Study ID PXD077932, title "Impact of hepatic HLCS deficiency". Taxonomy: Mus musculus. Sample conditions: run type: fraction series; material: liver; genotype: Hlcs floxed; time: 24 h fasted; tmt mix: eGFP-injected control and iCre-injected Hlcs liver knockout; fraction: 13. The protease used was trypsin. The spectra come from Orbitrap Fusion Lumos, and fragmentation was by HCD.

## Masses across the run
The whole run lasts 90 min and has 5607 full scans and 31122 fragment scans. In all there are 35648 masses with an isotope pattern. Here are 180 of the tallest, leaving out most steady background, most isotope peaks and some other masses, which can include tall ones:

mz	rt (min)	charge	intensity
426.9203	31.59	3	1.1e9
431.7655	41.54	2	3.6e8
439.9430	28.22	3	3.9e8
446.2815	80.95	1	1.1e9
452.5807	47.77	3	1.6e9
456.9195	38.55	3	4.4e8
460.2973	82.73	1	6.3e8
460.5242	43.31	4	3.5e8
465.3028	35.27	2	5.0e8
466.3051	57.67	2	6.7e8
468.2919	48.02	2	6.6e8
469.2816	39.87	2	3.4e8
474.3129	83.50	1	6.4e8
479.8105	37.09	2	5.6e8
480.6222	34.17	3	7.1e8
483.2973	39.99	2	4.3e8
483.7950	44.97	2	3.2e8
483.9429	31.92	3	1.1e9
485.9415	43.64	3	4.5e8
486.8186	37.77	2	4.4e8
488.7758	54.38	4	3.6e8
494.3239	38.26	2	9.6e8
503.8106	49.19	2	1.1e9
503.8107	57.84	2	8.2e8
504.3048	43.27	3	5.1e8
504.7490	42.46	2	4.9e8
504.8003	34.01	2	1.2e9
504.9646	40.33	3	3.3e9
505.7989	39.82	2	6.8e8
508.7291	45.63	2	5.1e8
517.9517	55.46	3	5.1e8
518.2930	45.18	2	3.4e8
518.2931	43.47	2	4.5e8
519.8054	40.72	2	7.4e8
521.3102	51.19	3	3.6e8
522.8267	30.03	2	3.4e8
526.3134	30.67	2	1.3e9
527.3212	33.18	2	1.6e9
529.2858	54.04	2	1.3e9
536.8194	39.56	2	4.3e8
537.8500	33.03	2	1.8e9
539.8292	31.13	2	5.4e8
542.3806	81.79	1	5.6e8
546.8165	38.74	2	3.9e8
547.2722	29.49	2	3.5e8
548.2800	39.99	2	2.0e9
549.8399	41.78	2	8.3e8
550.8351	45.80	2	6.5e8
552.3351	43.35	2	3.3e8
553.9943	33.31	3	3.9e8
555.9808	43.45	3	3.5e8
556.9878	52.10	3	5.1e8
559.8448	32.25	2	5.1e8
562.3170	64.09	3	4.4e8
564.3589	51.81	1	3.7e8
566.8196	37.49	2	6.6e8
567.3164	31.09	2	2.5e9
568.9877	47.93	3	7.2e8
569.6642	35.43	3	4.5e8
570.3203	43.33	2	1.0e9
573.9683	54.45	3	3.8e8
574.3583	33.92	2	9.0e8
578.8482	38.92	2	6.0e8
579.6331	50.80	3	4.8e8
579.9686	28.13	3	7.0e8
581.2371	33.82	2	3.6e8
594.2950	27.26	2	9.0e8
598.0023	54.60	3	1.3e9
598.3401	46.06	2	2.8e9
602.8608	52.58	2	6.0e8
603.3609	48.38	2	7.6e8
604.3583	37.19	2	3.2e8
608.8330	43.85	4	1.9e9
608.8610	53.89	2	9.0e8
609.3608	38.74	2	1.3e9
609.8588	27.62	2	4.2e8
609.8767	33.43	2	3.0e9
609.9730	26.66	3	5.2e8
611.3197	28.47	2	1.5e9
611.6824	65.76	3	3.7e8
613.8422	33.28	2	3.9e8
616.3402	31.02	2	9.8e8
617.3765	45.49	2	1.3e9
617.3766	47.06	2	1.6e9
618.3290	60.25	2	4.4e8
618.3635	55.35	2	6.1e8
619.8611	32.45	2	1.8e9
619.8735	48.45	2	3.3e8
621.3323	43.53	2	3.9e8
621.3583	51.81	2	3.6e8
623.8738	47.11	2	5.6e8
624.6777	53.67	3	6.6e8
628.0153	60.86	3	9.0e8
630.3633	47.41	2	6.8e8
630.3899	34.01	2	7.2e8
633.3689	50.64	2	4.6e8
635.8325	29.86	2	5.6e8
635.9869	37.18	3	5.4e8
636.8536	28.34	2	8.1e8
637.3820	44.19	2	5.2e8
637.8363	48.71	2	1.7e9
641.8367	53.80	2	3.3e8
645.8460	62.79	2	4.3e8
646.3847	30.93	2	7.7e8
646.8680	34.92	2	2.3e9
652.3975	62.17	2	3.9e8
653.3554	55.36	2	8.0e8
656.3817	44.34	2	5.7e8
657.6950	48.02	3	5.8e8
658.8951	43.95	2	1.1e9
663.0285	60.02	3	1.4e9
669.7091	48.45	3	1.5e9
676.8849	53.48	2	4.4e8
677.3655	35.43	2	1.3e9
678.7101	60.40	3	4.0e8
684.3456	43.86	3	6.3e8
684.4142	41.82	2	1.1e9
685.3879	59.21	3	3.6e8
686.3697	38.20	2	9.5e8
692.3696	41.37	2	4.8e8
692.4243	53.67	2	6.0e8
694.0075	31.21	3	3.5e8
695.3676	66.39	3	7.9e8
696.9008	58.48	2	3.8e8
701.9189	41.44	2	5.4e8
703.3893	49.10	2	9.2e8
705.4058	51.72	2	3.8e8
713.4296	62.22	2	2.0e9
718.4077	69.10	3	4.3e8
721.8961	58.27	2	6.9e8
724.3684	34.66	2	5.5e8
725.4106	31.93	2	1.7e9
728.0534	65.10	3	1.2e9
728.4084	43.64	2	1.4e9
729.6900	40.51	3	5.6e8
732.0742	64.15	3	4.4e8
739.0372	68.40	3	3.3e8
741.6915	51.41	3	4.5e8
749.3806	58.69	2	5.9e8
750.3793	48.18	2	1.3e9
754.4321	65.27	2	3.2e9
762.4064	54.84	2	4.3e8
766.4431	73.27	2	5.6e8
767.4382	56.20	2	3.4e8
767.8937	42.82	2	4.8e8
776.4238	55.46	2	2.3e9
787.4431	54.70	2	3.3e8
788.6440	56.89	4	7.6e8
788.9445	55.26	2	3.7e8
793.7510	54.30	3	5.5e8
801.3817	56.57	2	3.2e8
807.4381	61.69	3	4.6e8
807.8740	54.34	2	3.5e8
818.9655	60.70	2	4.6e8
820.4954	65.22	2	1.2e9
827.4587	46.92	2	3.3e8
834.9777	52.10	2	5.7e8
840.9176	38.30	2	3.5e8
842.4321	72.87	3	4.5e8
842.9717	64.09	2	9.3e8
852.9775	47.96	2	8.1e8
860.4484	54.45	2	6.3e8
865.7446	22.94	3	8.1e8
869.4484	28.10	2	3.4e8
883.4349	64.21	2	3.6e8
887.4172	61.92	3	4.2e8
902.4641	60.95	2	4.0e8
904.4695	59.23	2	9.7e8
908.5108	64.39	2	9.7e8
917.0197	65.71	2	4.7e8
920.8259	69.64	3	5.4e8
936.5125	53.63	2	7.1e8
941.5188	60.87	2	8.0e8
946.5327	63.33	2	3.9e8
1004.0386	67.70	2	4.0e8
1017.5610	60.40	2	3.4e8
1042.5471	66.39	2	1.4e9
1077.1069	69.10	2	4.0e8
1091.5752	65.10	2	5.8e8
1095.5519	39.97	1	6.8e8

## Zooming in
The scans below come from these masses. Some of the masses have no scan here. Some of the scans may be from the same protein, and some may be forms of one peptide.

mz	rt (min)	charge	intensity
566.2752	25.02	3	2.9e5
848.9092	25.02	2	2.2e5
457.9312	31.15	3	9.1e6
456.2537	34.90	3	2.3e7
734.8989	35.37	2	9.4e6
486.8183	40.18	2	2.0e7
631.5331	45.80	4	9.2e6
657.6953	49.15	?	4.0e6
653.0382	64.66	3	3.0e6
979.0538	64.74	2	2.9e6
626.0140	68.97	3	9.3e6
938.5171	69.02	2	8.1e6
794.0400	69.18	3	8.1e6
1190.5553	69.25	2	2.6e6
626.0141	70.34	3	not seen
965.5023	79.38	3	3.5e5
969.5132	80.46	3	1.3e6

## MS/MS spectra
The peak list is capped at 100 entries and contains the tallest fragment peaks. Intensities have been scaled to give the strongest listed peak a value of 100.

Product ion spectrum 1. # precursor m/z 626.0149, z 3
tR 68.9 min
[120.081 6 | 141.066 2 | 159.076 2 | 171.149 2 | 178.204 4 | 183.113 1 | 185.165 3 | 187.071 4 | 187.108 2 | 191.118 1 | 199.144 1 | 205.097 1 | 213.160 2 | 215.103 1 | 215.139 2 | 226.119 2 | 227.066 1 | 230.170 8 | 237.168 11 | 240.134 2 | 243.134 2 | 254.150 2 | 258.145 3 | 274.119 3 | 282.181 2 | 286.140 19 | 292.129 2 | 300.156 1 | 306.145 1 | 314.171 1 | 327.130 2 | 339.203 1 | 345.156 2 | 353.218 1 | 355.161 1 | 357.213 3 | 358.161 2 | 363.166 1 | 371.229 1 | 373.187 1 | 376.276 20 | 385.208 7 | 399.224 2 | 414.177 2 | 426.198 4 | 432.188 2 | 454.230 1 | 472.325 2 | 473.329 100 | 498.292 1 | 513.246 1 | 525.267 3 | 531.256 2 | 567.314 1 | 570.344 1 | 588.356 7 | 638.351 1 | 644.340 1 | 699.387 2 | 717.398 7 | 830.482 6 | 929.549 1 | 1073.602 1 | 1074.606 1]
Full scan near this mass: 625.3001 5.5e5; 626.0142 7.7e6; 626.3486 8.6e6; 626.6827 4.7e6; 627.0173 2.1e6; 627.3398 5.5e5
Peptide: ADVVISAFGSVLEDPK(+229.16)
Confidence: 99%
From: Dihydropyrimidine dehydrogenase [NADP(+)] (Dpyd, Q8CHR6)
Fragment annotation: 120.081 F immonium; 159.076 a2+; 171.149 int(VV-CO); 185.165 int(VI-CO); 187.071 b2+; 187.108 int(SV); 199.144 int(VV); 205.097 int(FG); 213.160 int(VI); 215.103 int(DV); 215.139 int(LE-CO); 230.170 tag ion; 237.168 y2++; 243.134 int(LE); 258.145 a3+; 274.119 int(FGS-H2O); 286.140 b3+; 292.129 int(FGS); 306.145 int(SAF); 314.171 int(DVV); 357.213 a4+; 358.161 int(LED); 363.166 int(SAFG); 371.229 int(VISA); 376.276 y1+; 385.208 b4+; 473.329 y2+; 498.292 b5+; 567.314 b6-H2O+; 570.344 y3-H2O+; 588.356 y3+; 638.351 b7-H2O+; 699.387 y4-H2O+; 717.398 y4+; 830.482 y5+; 929.549 y6+; 1073.602 y8+; 1074.606 y8+ iso1

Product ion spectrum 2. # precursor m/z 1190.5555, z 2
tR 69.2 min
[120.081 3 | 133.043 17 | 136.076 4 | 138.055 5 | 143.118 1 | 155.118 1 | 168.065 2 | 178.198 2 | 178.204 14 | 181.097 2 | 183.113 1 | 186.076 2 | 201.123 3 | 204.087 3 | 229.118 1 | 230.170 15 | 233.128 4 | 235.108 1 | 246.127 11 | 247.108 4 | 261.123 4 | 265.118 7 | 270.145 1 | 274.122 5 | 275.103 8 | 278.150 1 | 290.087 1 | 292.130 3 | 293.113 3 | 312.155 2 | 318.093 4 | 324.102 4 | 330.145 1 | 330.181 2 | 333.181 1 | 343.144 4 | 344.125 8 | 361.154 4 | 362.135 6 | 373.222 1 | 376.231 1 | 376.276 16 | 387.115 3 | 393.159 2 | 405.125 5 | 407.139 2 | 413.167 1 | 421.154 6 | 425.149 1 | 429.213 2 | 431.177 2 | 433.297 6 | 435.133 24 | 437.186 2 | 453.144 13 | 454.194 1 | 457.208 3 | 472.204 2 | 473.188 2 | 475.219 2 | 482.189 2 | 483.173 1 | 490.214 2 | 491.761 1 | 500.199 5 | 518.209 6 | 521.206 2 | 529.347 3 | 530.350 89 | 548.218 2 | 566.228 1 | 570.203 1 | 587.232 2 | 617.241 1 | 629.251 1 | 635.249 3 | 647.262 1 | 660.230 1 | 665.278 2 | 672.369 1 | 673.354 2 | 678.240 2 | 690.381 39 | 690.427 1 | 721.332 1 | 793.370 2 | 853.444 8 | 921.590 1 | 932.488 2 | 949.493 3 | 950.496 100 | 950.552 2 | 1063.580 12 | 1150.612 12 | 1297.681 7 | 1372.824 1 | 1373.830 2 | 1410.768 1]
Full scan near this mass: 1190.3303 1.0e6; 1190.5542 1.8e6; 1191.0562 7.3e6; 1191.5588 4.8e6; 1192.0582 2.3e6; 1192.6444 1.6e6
Peptide: EYC(+57.02)ISSDDLFSLPYC(+57.02)PGK(+229.16)
Confidence: 99%
From: Thioredoxin reductase 1, cytoplasmic (Txnrd1, Q9JMH6)
Fragment annotation: 120.081 F immonium; 133.043 C(cam) immonium; 136.076 Y immonium; 183.113 int(IS-H2O); 201.123 int(IS); 229.118 int(DL); 230.170 tag ion; 233.128 int(PY-CO); 235.108 int(FS); 246.127 int(C(+57.02)I-CO); 261.123 int(PY); 265.118 a2+; 274.122 int(C(+57.02)I); 275.103 b2-H2O+; 293.113 b2+; 318.093 int(SDD); 324.102 int(YC(+57.02)); 343.144 int(C(+57.02)IS-H2O); 361.154 int(C(+57.02)IS); 376.276 y1+; 405.125 int(SSDD); 421.154 int(PYC(+57.02)); 425.149 a3+; 431.177 int(SDDL); 433.297 y2+; 435.133 b3-H2O+; 437.186 int(YC(+57.02)I); 453.144 b3+; 518.209 int(PYC(+57.02)P); 530.350 y3+; 548.218 b4-H2O+; 566.228 b4+; 635.249 b5-H2O+; 672.369 y4-H2O+; 673.354 y4-NH3+; 690.381 y4+; 853.444 y5+; 950.496 y6+; 1063.580 y7+; 1150.612 y8+; 1297.681 y9+; 1410.768 y10+

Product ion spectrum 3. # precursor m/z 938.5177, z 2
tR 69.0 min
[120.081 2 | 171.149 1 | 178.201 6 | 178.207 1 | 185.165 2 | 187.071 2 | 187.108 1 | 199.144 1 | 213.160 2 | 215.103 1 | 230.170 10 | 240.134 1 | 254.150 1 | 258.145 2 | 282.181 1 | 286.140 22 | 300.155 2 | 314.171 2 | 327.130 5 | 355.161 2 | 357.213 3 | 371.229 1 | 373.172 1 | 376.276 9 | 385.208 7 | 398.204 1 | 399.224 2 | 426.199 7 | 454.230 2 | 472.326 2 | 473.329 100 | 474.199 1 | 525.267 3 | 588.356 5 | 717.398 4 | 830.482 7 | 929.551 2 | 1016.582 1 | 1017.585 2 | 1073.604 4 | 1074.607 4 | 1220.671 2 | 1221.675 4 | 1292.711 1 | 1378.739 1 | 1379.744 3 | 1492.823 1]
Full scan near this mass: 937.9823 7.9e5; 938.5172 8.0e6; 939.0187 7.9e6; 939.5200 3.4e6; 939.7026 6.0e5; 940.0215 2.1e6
The same neutral mass as scan 1, at another charge and at about the same time. Shared peaks include scan 1's b4+, y1+, y2+, y3+, y4+, y5+, y6+ and y8+.
Peptide: ADVVISAFGSVLEDPK(+229.16)
Confidence: 99%
From: Dihydropyrimidine dehydrogenase [NADP(+)] (Dpyd, Q8CHR6)
Fragment annotation: 120.081 F immonium; 171.149 int(VV-CO); 185.165 int(VI-CO); 187.071 b2+; 187.108 int(SV); 199.144 int(VV); 213.160 int(VI); 215.103 int(DV); 230.170 tag ion; 258.145 a3+; 286.140 b3+; 314.171 int(DVV); 357.213 a4+; 371.229 int(VISA); 376.276 y1+; 385.208 b4+; 473.329 y2+; 588.356 y3+; 717.398 y4+; 830.482 y5+; 929.551 y6+; 1016.582 y7+; 1017.585 y7+ iso1; 1073.604 y8+; 1074.607 y8+ iso1; 1220.671 y9+; 1378.739 y11+

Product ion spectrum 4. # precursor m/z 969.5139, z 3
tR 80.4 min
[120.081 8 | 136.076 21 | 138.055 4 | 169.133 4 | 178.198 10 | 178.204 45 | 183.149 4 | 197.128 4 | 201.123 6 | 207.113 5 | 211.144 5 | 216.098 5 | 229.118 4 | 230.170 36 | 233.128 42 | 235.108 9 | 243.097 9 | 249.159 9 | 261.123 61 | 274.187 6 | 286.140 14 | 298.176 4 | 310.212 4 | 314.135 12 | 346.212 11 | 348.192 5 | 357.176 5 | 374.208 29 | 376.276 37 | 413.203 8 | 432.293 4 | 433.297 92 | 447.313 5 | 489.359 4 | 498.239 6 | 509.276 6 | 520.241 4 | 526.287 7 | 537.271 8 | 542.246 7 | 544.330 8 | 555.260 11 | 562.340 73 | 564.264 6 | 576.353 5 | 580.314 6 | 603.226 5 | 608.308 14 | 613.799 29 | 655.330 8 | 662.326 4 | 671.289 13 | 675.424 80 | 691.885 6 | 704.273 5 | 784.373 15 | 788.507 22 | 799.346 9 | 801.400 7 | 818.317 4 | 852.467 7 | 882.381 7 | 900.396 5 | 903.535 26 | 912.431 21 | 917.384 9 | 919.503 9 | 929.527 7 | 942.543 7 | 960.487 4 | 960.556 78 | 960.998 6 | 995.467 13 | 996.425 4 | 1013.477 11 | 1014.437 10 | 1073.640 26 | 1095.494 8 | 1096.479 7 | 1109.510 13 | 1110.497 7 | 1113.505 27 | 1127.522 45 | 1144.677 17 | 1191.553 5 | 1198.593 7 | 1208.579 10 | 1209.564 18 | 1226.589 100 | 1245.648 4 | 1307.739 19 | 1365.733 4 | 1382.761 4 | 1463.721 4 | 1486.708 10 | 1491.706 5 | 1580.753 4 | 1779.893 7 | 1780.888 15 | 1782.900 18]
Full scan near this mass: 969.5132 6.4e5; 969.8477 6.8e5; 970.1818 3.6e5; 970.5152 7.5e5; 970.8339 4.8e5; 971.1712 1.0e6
Peptide: IPVTDEEQTNVPYIYAIGDILEGK(+229.16)
Confidence: 98%
From: Thioredoxin reductase 1, cytoplasmic (Txnrd1, Q9JMH6)
Fragment annotation: 136.076 Y immonium; 169.133 int(PV-CO); 183.149 a2+; 197.128 int(PV); 201.123 int(VT); 207.113 int(YA-CO); 211.144 b2+; 216.098 int(TN); 229.118 int(DI); 230.170 tag ion; 233.128 int(PY-CO); 235.108 int(YA); 261.123 int(PY); 286.140 int(IGD); 298.176 int(PVT); 310.212 b3+; 348.192 int(IYA); 357.176 int(AIGD); 374.208 int(PYI); 376.276 y1+; 413.203 int(PVTD); 433.297 y2+; 526.287 b5+; 537.271 int(PYIY); 542.246 int(PVTDE); 544.330 y3-H2O+; 562.340 y3+; 608.308 int(PYIYA); 655.330 b6+; 671.289 int(PVTDEE); 675.424 y4+; 784.373 b7+; 788.507 y5+; 903.535 y6+; 912.431 b8+; 942.543 y7-H2O+; 960.556 y7+; 995.467 b9-H2O+; 1013.477 b9+; 1073.640 y8+; 1109.510 b10-H2O+; 1110.497 b10-NH3+; 1127.522 b10+; 1144.677 y9+; 1198.593 a11+; 1208.579 b11-H2O+; 1209.564 b11-NH3+; 1226.589 b11+; 1307.739 y10+; 1486.708 b13+

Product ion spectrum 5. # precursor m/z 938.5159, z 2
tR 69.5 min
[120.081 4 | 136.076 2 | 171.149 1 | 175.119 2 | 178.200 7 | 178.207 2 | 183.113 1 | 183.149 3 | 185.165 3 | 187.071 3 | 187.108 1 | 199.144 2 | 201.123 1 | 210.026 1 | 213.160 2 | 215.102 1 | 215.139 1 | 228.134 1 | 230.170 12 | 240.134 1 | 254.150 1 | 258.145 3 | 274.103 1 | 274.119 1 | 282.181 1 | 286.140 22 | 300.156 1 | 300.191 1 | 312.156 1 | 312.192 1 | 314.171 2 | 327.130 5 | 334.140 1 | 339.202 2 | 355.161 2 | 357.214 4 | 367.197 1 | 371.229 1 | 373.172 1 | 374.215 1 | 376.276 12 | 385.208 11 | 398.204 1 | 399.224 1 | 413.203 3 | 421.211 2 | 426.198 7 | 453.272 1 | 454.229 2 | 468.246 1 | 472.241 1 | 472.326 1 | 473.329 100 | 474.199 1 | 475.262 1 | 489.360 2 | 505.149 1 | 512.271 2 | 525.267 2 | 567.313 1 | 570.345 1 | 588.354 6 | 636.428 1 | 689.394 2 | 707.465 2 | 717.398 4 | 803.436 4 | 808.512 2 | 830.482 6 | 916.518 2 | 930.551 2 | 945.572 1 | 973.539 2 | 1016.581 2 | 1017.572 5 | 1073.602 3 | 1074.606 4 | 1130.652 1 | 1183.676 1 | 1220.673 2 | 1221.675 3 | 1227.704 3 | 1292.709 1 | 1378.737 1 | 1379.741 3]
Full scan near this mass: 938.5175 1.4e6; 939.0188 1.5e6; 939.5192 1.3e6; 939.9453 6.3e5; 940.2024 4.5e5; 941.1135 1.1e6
Same precursor as scan 3. The peaks in common include that scan's y2+, y3+, y4+, y5+, y7+, y8+, y9+ and y11+.
Peptide: ADVVISAFGSVLEDPK(+229.16)
Confidence: 99%
From: Dihydropyrimidine dehydrogenase [NADP(+)] (Dpyd, Q8CHR6)
Fragment annotation: 120.081 F immonium; 171.149 int(VV-CO); 183.113 int(IS-H2O); 185.165 int(VI-CO); 187.071 b2+; 187.108 int(SV); 199.144 int(VV); 201.123 int(IS); 213.160 int(VI); 215.102 int(DV); 230.170 tag ion; 258.145 a3+; 282.181 int(VIS-H2O); 286.140 b3+; 300.191 int(VIS); 314.171 int(DVV); 357.214 a4+; 367.197 b4-H2O+; 371.229 int(VISA); 376.276 y1+; 385.208 b4+; 473.329 y2+; 567.313 b6-H2O+; 570.345 y3-H2O+; 588.354 y3+; 717.398 y4+; 803.436 b8+; 830.482 y5+; 1016.581 y7+; 1073.602 y8+; 1220.673 y9+; 1378.737 y11+

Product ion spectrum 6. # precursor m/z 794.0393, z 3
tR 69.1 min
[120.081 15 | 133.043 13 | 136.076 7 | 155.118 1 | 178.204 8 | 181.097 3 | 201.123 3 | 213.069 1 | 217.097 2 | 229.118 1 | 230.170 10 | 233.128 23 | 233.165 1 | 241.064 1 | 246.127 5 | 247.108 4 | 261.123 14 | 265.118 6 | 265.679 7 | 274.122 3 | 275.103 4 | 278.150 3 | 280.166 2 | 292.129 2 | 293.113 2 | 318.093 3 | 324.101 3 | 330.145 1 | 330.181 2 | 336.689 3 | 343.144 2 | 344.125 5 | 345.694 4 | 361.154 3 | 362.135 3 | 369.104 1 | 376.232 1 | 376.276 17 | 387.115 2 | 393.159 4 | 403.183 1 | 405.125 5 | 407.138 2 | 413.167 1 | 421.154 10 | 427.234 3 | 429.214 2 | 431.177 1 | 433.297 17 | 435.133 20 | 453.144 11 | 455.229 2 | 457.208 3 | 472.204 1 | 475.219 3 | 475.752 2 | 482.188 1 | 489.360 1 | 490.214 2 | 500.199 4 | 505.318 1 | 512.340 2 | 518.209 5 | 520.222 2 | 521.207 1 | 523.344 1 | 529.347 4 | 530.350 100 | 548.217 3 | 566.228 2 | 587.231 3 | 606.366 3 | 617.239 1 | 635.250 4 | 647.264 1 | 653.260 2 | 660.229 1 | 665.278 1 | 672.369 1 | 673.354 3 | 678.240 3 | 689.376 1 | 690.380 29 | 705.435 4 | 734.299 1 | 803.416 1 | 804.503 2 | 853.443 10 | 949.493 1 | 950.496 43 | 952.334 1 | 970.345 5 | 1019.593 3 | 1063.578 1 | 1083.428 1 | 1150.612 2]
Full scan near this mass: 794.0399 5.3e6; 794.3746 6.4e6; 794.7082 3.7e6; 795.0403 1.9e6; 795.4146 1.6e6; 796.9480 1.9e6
The same neutral mass as scan 2, in a different charge state and at about the same time. Recurring here: that scan's y1+, y2+, y3+, y4+, y5+, y6+, y7+ and y8+.
Peptide: EYC(+57.02)ISSDDLFSLPYC(+57.02)PGK(+229.16)
Confidence: 99%
From: Thioredoxin reductase 1, cytoplasmic (Txnrd1, Q9JMH6)
Fragment annotation: 120.081 F immonium; 133.043 C(cam) immonium; 136.076 Y immonium; 201.123 int(IS); 229.118 int(DL); 230.170 tag ion; 233.128 int(PY-CO); 246.127 int(C(+57.02)I-CO); 261.123 int(PY); 265.118 a2+; 265.679 y3++; 274.122 int(C(+57.02)I); 275.103 b2-H2O+; 293.113 b2+; 318.093 int(SDD); 324.101 int(YC(+57.02)); 343.144 int(C(+57.02)IS-H2O); 345.694 y4++; 361.154 int(C(+57.02)IS); 376.276 y1+; 403.183 int(ISSD); 405.125 int(SSDD); 421.154 int(PYC(+57.02)); 431.177 int(SDDL); 433.297 y2+; 435.133 b3-H2O+; 453.144 b3+; 475.752 y6++; 512.340 y3-H2O+; 518.209 int(PYC(+57.02)P); 530.350 y3+; 548.217 b4-H2O+; 566.228 b4+; 635.250 b5-H2O+; 653.260 b5+; 672.369 y4-H2O+; 673.354 y4-NH3+; 690.380 y4+; 853.443 y5+; 950.496 y6+; 952.334 b8-H2O+; 970.345 b8+; 1063.578 y7+; 1083.428 b9+; 1150.612 y8+

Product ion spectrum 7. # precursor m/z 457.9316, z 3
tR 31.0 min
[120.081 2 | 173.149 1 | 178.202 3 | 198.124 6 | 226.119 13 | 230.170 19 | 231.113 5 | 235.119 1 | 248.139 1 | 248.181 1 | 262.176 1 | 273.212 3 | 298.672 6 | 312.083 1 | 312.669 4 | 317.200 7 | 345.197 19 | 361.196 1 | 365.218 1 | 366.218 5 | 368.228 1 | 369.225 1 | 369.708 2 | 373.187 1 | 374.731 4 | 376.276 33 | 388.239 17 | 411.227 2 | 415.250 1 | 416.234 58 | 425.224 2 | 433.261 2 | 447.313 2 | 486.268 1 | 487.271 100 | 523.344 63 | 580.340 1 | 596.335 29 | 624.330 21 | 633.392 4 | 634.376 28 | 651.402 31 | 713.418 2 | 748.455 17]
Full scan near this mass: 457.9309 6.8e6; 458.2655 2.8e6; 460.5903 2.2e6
Peptide: (+229.16)-DAAHPQFK(+229.16)
Confidence: 99%
From: Isochorismatase domain-containing protein 2B (Isoc2b, Q9DCC7)
Fragment annotation: 120.081 F immonium; 198.124 int(PQ-CO); 226.119 int(PQ); 230.170 tag ion; 235.119 int(HP); 262.176 y2++; 312.669 b4++; 317.200 a1+; 345.197 b1+; 361.196 b5++; 366.218 y4-NH3++; 373.187 int(PQF); 374.731 y4++; 376.276 y1+; 388.239 a2+; 416.234 b2+; 425.224 b6++; 487.271 b3+; 523.344 y2+; 596.335 a4+; 624.330 b4+; 633.392 y3-H2O+; 634.376 y3-NH3+; 651.402 y3+; 748.455 y4+

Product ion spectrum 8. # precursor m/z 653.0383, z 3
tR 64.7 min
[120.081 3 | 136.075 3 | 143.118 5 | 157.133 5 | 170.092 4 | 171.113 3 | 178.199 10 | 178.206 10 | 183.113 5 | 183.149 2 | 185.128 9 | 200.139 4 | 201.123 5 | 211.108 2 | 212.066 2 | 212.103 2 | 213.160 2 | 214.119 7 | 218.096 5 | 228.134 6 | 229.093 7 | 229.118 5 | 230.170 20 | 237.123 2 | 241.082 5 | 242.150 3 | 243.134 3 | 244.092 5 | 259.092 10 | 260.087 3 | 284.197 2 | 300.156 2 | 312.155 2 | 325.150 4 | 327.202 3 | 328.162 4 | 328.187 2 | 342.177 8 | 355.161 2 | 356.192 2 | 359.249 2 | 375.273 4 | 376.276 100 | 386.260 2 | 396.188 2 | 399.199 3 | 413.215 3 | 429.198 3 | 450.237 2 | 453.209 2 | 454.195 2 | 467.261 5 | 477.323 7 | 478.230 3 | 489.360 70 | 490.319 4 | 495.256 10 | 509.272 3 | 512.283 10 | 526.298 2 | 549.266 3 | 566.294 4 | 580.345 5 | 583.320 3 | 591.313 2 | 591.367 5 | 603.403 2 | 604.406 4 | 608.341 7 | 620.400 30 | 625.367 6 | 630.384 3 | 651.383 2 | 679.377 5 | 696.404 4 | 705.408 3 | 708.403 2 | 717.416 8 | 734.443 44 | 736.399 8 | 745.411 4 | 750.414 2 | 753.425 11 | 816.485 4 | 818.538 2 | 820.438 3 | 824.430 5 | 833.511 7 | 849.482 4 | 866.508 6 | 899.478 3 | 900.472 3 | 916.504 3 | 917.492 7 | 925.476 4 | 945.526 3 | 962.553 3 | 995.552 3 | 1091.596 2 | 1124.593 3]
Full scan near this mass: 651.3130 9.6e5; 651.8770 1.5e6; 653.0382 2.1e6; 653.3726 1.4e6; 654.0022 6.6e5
Peptide: LAVNNIAGIEEVNMIK(+229.16)
Confidence: 99%
From: Transcription factor BTF3 homolog 4 (Btf3l4, Q9CQH7)
Fragment annotation: 143.118 int(AV-CO); 157.133 a2+; 171.113 int(AV); 185.128 b2+; 200.139 int(NI-CO); 201.123 int(EV-CO); 211.108 int(EV-H2O); 214.119 int(VN); 228.134 int(NI); 229.093 int(NN); 229.118 int(EV); 230.170 tag ion; 241.082 int(EE-H2O); 242.150 int(IAG); 243.134 int(IE); 259.092 int(EE); 284.197 b3+; 300.156 int(GIE); 328.162 int(VNN); 342.177 int(NNI); 356.192 int(NIAG); 359.249 y1-NH3+; 376.276 y1+; 399.199 int(AVNN); 413.215 int(NNIA); 429.198 int(GIEE); 489.360 y2+; 495.256 b5-NH3+; 512.283 b5+; 608.341 b6-NH3+; 620.400 y3+; 625.367 b6+; 679.377 b7-NH3+; 696.404 b7+; 717.416 y4-NH3+; 734.443 y4+; 736.399 b8-NH3+; 753.425 b8+; 816.485 y5-NH3+; 833.511 y5+; 849.482 b9-NH3+; 866.508 b9+; 945.526 y6-NH3+; 962.553 y6+; 995.552 b10+; 1091.596 y7+; 1124.593 b11+

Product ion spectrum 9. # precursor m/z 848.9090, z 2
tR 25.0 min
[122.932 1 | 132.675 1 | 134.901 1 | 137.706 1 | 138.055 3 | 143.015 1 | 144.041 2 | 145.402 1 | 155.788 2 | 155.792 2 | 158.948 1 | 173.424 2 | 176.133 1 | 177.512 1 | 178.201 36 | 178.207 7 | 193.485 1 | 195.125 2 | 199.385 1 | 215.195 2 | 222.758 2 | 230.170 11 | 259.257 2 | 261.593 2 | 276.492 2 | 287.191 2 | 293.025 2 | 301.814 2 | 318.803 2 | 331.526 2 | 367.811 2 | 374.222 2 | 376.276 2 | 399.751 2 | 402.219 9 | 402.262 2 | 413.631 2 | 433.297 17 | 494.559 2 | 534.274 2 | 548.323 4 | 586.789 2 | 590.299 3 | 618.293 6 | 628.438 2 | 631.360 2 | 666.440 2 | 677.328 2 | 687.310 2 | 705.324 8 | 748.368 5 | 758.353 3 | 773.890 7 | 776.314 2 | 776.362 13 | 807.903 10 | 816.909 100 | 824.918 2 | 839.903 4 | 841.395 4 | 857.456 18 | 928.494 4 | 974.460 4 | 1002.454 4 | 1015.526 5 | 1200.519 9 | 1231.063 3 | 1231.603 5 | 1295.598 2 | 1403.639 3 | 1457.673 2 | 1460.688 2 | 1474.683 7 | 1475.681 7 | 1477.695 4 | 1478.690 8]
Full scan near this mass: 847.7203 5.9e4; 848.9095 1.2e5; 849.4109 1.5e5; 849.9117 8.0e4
Peptide: (+229.16)-GDSESAPEM(+15.99)DGK(+229.16)
Confidence: 99%
From: TP53-binding protein 1 (Tp53bp1, P70399)
Fragment annotation: 230.170 tag ion; 287.191 b1+; 374.222 a2+; 376.276 y1+; 402.219 b2+; 433.297 y2+; 548.323 y3+; 590.299 a4+; 618.293 b4+; 631.360 y4-CH4SO+; 677.328 a5+; 687.310 b5-H2O+; 705.324 b5+; 748.368 a6+; 758.353 b6-H2O+; 776.362 b6+; 816.909 precursor-CH4SO++; 839.903 precursor-H2O++; 857.456 y6-CH4SO+; 928.494 y7-CH4SO+; 974.460 a8+; 1002.454 b8+; 1015.526 y8-CH4SO+; 1200.519 b10-CH4SO+; 1231.603 y10-CH4SO+; 1295.598 y10+

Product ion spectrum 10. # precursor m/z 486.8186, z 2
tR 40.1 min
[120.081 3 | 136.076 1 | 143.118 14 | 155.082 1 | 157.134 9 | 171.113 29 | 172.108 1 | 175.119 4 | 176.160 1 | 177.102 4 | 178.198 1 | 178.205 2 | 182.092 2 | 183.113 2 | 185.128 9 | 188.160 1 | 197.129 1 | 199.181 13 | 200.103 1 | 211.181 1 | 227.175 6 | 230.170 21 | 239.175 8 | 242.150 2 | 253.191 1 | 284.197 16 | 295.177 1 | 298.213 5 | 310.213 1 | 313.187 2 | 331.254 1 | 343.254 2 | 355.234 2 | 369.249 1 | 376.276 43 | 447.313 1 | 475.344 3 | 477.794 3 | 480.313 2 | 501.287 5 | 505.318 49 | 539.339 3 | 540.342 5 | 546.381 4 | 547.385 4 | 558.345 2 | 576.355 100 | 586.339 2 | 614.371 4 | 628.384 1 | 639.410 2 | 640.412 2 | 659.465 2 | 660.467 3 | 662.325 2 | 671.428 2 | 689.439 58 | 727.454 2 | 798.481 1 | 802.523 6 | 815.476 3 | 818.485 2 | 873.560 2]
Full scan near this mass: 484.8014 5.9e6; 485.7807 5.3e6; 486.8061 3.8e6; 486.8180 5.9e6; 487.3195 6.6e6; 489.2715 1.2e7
Peptide: VAILAEK(+229.16)
Confidence: 99%
From: AP-2 complex subunit alpha-2 (Ap2a2, P17427) (or a close relative)
Fragment annotation: 143.118 a2+; 157.134 int(AI-CO); 171.113 b2+; 185.128 int(AI); 199.181 int(IL-CO); 227.175 int(IL); 230.170 tag ion; 284.197 b3+; 298.213 int(AIL); 369.249 int(AILA); 376.276 y1+; 505.318 y2+; 558.345 y3-H2O+; 576.355 y3+; 671.428 y4-H2O+; 689.439 y4+; 802.523 y5+; 873.560 y6+

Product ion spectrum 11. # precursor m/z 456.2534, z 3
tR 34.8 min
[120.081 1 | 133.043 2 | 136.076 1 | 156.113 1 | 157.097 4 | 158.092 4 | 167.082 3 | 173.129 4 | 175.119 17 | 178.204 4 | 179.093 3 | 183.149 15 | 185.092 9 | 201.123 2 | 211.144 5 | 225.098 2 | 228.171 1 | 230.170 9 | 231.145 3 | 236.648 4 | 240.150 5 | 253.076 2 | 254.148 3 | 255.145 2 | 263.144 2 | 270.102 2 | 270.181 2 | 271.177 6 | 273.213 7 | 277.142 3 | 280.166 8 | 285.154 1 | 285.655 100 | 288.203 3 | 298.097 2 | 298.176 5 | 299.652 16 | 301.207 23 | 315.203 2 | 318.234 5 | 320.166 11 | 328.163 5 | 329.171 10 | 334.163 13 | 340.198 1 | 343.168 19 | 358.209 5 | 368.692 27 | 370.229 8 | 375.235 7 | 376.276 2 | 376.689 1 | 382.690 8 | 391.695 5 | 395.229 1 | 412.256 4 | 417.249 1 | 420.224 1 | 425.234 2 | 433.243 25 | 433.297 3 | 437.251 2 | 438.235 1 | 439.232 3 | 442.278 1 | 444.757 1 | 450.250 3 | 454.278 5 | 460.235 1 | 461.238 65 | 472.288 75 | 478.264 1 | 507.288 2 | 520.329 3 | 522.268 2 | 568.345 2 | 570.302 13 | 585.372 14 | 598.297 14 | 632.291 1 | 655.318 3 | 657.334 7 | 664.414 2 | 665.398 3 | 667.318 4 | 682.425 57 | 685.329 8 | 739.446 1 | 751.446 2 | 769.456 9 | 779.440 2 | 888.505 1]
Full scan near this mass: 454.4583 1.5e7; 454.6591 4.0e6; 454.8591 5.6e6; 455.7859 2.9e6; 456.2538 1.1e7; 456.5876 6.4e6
Peptide: (+229.16)-AC(+57.02)HSPLPSIR
Confidence: 99%
From: Dihydropyrimidine dehydrogenase [NADP(+)] (Dpyd, Q8CHR6)
Fragment annotation: 133.043 C(cam) immonium; 157.097 int(SP-CO); 158.092 y1-NH3+; 167.082 int(SP-H2O); 173.129 int(SI-CO); 175.119 y1+; 183.149 int(PL-CO); 185.092 int(SP); 201.123 int(SI); 211.144 int(PL); 225.098 int(HS); 230.170 tag ion; 236.648 y4++; 270.102 int(C(+57.02)H-CO); 271.177 y2-NH3+; 273.213 a1+; 280.166 int(SPL-H2O); 288.203 y2+; 298.097 int(C(+57.02)H); 298.176 int(SPL); 299.652 b3++; 301.207 b1+; 334.163 b4-H2O++; 343.168 b4++; 358.209 y3-NH3+; 375.235 y3+; 382.690 b5-H2O++; 391.695 b5++; 395.229 int(SPLP); 433.243 a2+; 439.232 b6-H2O++; 444.757 y8-H2O++; 450.250 precursor-H2O+++; 454.278 y4-H2O+; 461.238 b2+; 472.288 y4+; 568.345 y5-NH3+; 570.302 a3+; 585.372 y5+; 598.297 b3+; 657.334 a4+; 664.414 y6-H2O+; 665.398 y6-NH3+; 667.318 b4-H2O+; 682.425 y6+; 685.329 b4+; 751.446 y7-H2O+; 769.456 y7+; 888.505 y8-H2O+

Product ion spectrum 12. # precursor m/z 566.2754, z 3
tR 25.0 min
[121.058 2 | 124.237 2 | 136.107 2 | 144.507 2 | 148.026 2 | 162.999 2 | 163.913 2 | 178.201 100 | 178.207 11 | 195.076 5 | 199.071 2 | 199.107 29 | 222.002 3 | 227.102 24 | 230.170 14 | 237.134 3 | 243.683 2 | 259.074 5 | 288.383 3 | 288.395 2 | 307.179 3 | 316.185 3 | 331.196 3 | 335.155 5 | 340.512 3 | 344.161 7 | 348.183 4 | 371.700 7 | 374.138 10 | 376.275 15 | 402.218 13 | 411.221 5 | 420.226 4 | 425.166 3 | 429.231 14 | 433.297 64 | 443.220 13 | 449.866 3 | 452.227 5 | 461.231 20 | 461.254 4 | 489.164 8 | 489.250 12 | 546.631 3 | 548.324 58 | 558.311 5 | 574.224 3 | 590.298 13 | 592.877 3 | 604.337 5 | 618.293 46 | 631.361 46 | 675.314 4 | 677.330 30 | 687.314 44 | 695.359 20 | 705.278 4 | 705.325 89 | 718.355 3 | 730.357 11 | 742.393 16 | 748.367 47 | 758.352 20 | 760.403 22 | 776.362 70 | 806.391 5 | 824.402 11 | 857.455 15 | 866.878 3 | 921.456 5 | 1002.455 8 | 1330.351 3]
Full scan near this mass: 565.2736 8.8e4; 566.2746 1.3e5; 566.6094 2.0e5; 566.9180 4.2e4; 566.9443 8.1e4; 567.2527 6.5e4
The same neutral mass as scan 9, at another charge and at about the same time. Shared peaks include that scan's b2+, b4+, b5+, b6+, b8+, y1+, y2+ and y3+.
Peptide: (+229.16)-GDSESAPEM(+15.99)DGK(+229.16)
Confidence: 99%
From: TP53-binding protein 1 (Tp53bp1, P70399)
Fragment annotation: 199.107 int(PE-CO); 227.102 int(PE); 230.170 tag ion; 316.185 y4-CH4SO++; 348.183 y4++; 374.138 int(PEM(+15.99)); 376.275 y1+; 402.218 b2+; 429.231 y6-CH4SO++; 433.297 y2+; 452.227 y6-H2O++; 461.231 y6++; 461.254 a3+; 489.164 int(PEM(+15.99)D); 489.250 b3+; 548.324 y3+; 590.298 a4+; 618.293 b4+; 631.361 y4-CH4SO+; 677.330 a5+; 687.314 b5-H2O+; 695.359 y4+; 705.325 b5+; 748.367 a6+; 758.352 b6-H2O+; 760.403 y5-CH4SO+; 776.362 b6+; 806.391 y5-H2O+; 824.402 y5+; 857.455 y6-CH4SO+; 921.456 y6+; 1002.455 b8+

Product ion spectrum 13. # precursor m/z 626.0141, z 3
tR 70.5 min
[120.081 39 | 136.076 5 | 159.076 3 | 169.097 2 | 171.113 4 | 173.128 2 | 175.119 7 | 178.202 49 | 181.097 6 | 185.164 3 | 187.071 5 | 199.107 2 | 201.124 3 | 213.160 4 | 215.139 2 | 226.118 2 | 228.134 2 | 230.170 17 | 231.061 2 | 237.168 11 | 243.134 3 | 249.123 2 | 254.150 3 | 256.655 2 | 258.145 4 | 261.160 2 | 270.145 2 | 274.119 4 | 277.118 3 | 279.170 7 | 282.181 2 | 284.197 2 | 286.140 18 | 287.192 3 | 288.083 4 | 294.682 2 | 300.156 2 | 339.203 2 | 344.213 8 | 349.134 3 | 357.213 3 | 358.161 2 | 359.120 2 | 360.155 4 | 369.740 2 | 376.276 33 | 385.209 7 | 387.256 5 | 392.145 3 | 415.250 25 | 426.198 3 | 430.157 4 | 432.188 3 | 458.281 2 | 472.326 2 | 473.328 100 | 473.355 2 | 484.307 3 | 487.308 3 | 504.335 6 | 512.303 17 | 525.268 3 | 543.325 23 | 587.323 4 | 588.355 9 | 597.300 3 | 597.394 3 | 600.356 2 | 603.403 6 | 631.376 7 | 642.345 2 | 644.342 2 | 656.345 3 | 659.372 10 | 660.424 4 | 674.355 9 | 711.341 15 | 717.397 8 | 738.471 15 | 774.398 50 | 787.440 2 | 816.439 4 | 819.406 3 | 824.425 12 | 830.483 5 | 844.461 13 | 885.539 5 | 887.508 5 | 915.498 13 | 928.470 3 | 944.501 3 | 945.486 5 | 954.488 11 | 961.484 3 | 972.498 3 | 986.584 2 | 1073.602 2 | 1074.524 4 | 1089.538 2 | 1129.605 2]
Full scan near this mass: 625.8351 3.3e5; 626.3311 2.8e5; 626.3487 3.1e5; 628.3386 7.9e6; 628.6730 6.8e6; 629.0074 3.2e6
The same neutral mass as scan 3, at another charge, but 2 min later. Shared peaks include scan 3's b3+, b4+, y1+, y2+, y3+, y4+, y5+ and y8+.
Peptide: ADVVISAFGSVLEDPK(+229.16)
Confidence: 99%
From: Dihydropyrimidine dehydrogenase [NADP(+)] (Dpyd, Q8CHR6)
Fragment annotation: 120.081 F immonium; 159.076 a2+; 187.071 b2+; 230.170 tag ion; 237.168 y2++; 258.145 a3+; 286.140 b3+; 294.682 y3++; 357.213 a4+; 358.161 int(LED); 376.276 y1+; 385.209 b4+; 473.328 y2+; 588.355 y3+; 717.397 y4+; 787.440 y13-NH3++; 830.483 y5+; 1073.602 y8+

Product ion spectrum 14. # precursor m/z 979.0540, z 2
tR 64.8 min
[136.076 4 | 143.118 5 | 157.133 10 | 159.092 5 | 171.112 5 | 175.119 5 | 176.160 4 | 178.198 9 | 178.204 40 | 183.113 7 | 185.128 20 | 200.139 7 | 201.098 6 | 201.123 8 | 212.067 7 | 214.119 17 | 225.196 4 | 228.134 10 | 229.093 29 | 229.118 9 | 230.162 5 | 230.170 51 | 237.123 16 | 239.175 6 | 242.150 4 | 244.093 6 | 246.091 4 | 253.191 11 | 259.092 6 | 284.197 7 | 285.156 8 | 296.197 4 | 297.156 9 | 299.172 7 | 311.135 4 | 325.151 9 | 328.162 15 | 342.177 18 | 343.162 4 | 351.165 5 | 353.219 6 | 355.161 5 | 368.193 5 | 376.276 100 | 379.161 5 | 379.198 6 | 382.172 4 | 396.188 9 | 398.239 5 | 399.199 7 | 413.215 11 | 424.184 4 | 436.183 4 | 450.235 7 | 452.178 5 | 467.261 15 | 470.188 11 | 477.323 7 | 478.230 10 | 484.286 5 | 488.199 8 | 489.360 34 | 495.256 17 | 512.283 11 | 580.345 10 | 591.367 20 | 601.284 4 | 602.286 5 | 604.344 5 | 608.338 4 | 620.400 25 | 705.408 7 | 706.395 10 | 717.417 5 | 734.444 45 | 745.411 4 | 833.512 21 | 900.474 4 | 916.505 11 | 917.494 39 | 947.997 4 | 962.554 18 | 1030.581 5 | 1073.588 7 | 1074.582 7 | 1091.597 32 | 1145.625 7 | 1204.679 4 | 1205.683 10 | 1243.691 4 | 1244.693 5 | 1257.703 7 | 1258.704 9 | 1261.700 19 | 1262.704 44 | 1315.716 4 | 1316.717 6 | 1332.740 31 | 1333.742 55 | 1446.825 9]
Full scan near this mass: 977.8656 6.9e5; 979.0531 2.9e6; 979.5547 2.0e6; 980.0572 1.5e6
Same neutral mass as scan 8, at another charge and at about the same time. Shared peaks include that scan's b5+, y1+, y2+, y3+, y4+, y5+, y6+ and y7+.
Peptide: LAVNNIAGIEEVNMIK(+229.16)
Confidence: 99%
From: Transcription factor BTF3 homolog 4 (Btf3l4, Q9CQH7)
Fragment annotation: 157.133 a2+; 185.128 b2+; 230.170 tag ion; 242.150 int(IAG); 284.197 b3+; 285.156 int(AVN); 299.172 int(NIA); 325.151 int(EVN-H2O); 328.162 int(VNN); 342.177 int(NNI); 343.162 int(EVN); 376.276 y1+; 398.239 b4+; 399.199 int(AVNN); 413.215 int(NNIA); 484.286 a5+; 489.360 y2+; 495.256 b5-NH3+; 512.283 b5+; 608.338 b6-NH3+; 620.400 y3+; 717.417 y4-NH3+; 734.444 y4+; 833.512 y5+; 962.554 y6+; 1073.588 y7-H2O+; 1074.582 y7-H2O+ iso1; 1091.597 y7+; 1204.679 y8+; 1243.691 y9-H2O+; 1244.693 y9-H2O+ iso1; 1261.700 y9+; 1315.716 y10-NH3+; 1316.717 y10-NH3+ iso1; 1332.740 y10+

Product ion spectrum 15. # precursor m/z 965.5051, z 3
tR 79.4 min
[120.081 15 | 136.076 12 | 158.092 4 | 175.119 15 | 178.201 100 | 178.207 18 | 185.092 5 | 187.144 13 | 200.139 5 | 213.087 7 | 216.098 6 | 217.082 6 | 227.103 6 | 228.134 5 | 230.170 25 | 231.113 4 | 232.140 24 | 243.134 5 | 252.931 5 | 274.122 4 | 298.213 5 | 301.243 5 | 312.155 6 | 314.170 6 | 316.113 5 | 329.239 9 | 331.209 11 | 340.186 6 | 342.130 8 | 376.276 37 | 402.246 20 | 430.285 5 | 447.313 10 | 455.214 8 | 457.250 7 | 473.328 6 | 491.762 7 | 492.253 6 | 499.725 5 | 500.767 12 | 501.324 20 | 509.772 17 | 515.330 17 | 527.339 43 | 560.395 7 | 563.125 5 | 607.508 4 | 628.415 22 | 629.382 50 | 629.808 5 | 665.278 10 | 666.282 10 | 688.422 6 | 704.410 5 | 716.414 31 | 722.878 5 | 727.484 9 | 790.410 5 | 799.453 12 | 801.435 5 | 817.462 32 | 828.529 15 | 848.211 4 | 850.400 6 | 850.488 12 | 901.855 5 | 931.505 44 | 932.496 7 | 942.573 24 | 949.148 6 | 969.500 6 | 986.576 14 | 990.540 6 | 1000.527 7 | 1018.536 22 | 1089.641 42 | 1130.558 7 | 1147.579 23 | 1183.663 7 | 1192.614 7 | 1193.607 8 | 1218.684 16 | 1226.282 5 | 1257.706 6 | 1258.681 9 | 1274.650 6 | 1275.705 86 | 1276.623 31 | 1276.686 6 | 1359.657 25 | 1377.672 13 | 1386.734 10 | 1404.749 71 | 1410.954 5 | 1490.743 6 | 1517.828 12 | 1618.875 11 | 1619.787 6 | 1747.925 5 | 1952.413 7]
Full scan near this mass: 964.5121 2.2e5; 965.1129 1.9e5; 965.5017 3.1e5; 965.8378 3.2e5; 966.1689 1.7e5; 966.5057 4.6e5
Peptide: (+229.16)-VTAQSTNSEETIEGEFNTVLLAVGR
Confidence: 99%
From: Thioredoxin reductase 1, cytoplasmic (Txnrd1, Q9JMH6)
Fragment annotation: 120.081 F immonium; 158.092 y1-NH3+; 175.119 y1+; 216.098 int(QS); 217.082 int(SE); 228.134 int(AVG); 230.170 tag ion; 232.140 y2+; 243.134 int(IE); 298.213 int(LLA); 301.243 a1+; 316.113 int(EGE); 329.239 b1+; 331.209 y3+; 402.246 y4+; 430.285 b2+; 473.328 a3+; 501.324 b3+; 515.330 y5+; 628.415 y6+; 629.382 b4+; 688.422 a5+; 716.414 b5+; 727.484 y7+; 799.453 b6-H2O+; 801.435 y15-NH3++; 817.462 b6+; 828.529 y8+; 931.505 b7+; 942.573 y9+; 990.540 a8+; 1000.527 b8-H2O+; 1018.536 b8+; 1089.641 y10+; 1130.558 b9-NH3+; 1147.579 b9+; 1218.684 y11+; 1257.706 y12-H2O+; 1258.681 y12-NH3+; 1275.705 y12+; 1276.623 b10+; 1359.657 b11-H2O+; 1377.672 b11+; 1386.734 y13-H2O+; 1404.749 y13+; 1490.743 b12+; 1517.828 y14+; 1618.875 y15+; 1619.787 b13+; 1747.925 y16+

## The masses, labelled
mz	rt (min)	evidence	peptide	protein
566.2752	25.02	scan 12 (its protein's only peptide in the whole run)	(+229.16)-GDSESAPEM(+15.99)DGK(+229.16)	Tp53bp1 (rests on one peptide)
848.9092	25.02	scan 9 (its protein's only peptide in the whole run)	(+229.16)-GDSESAPEM(+15.99)DGK(+229.16)	Tp53bp1 (rests on one peptide)
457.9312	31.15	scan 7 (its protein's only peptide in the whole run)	(+229.16)-DAAHPQFK(+229.16)	Isoc2b (rests on one peptide)
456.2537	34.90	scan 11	(+229.16)-AC(+57.02)HSPLPSIR	Dpyd
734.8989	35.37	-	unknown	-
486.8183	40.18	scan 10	VAILAEK(+229.16)	Ap2a2 (or a close relative)
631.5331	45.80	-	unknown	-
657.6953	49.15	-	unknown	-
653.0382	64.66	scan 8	LAVNNIAGIEEVNMIK(+229.16)	Btf3l4
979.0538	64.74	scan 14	LAVNNIAGIEEVNMIK(+229.16)	Btf3l4
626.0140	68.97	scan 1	ADVVISAFGSVLEDPK(+229.16)	Dpyd
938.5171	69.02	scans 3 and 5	ADVVISAFGSVLEDPK(+229.16)	Dpyd
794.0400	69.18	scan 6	EYC(+57.02)ISSDDLFSLPYC(+57.02)PGK(+229.16)	Txnrd1
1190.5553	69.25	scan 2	EYC(+57.02)ISSDDLFSLPYC(+57.02)PGK(+229.16)	Txnrd1
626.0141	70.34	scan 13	ADVVISAFGSVLEDPK(+229.16)	Dpyd
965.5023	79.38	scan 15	(+229.16)-VTAQSTNSEETIEGEFNTVLLAVGR	Txnrd1
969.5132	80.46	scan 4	IPVTDEEQTNVPYIYAIGDILEGK(+229.16)	Txnrd1

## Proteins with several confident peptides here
- Scans 1, 3, 5, 11 and 13: 2 peptides of Dihydropyrimidine dehydrogenase [NADP(+)] (Dpyd, Q8CHR6). These scans cover residues 323-332 and 431-446 of its 1025 residues.
- Scans 2, 4, 6 and 15: 3 peptides of Thioredoxin reductase 1, cytoplasmic (Txnrd1, Q9JMH6). These scans cover residues 289-306, 383-407 and 430-453 of its 613 residues.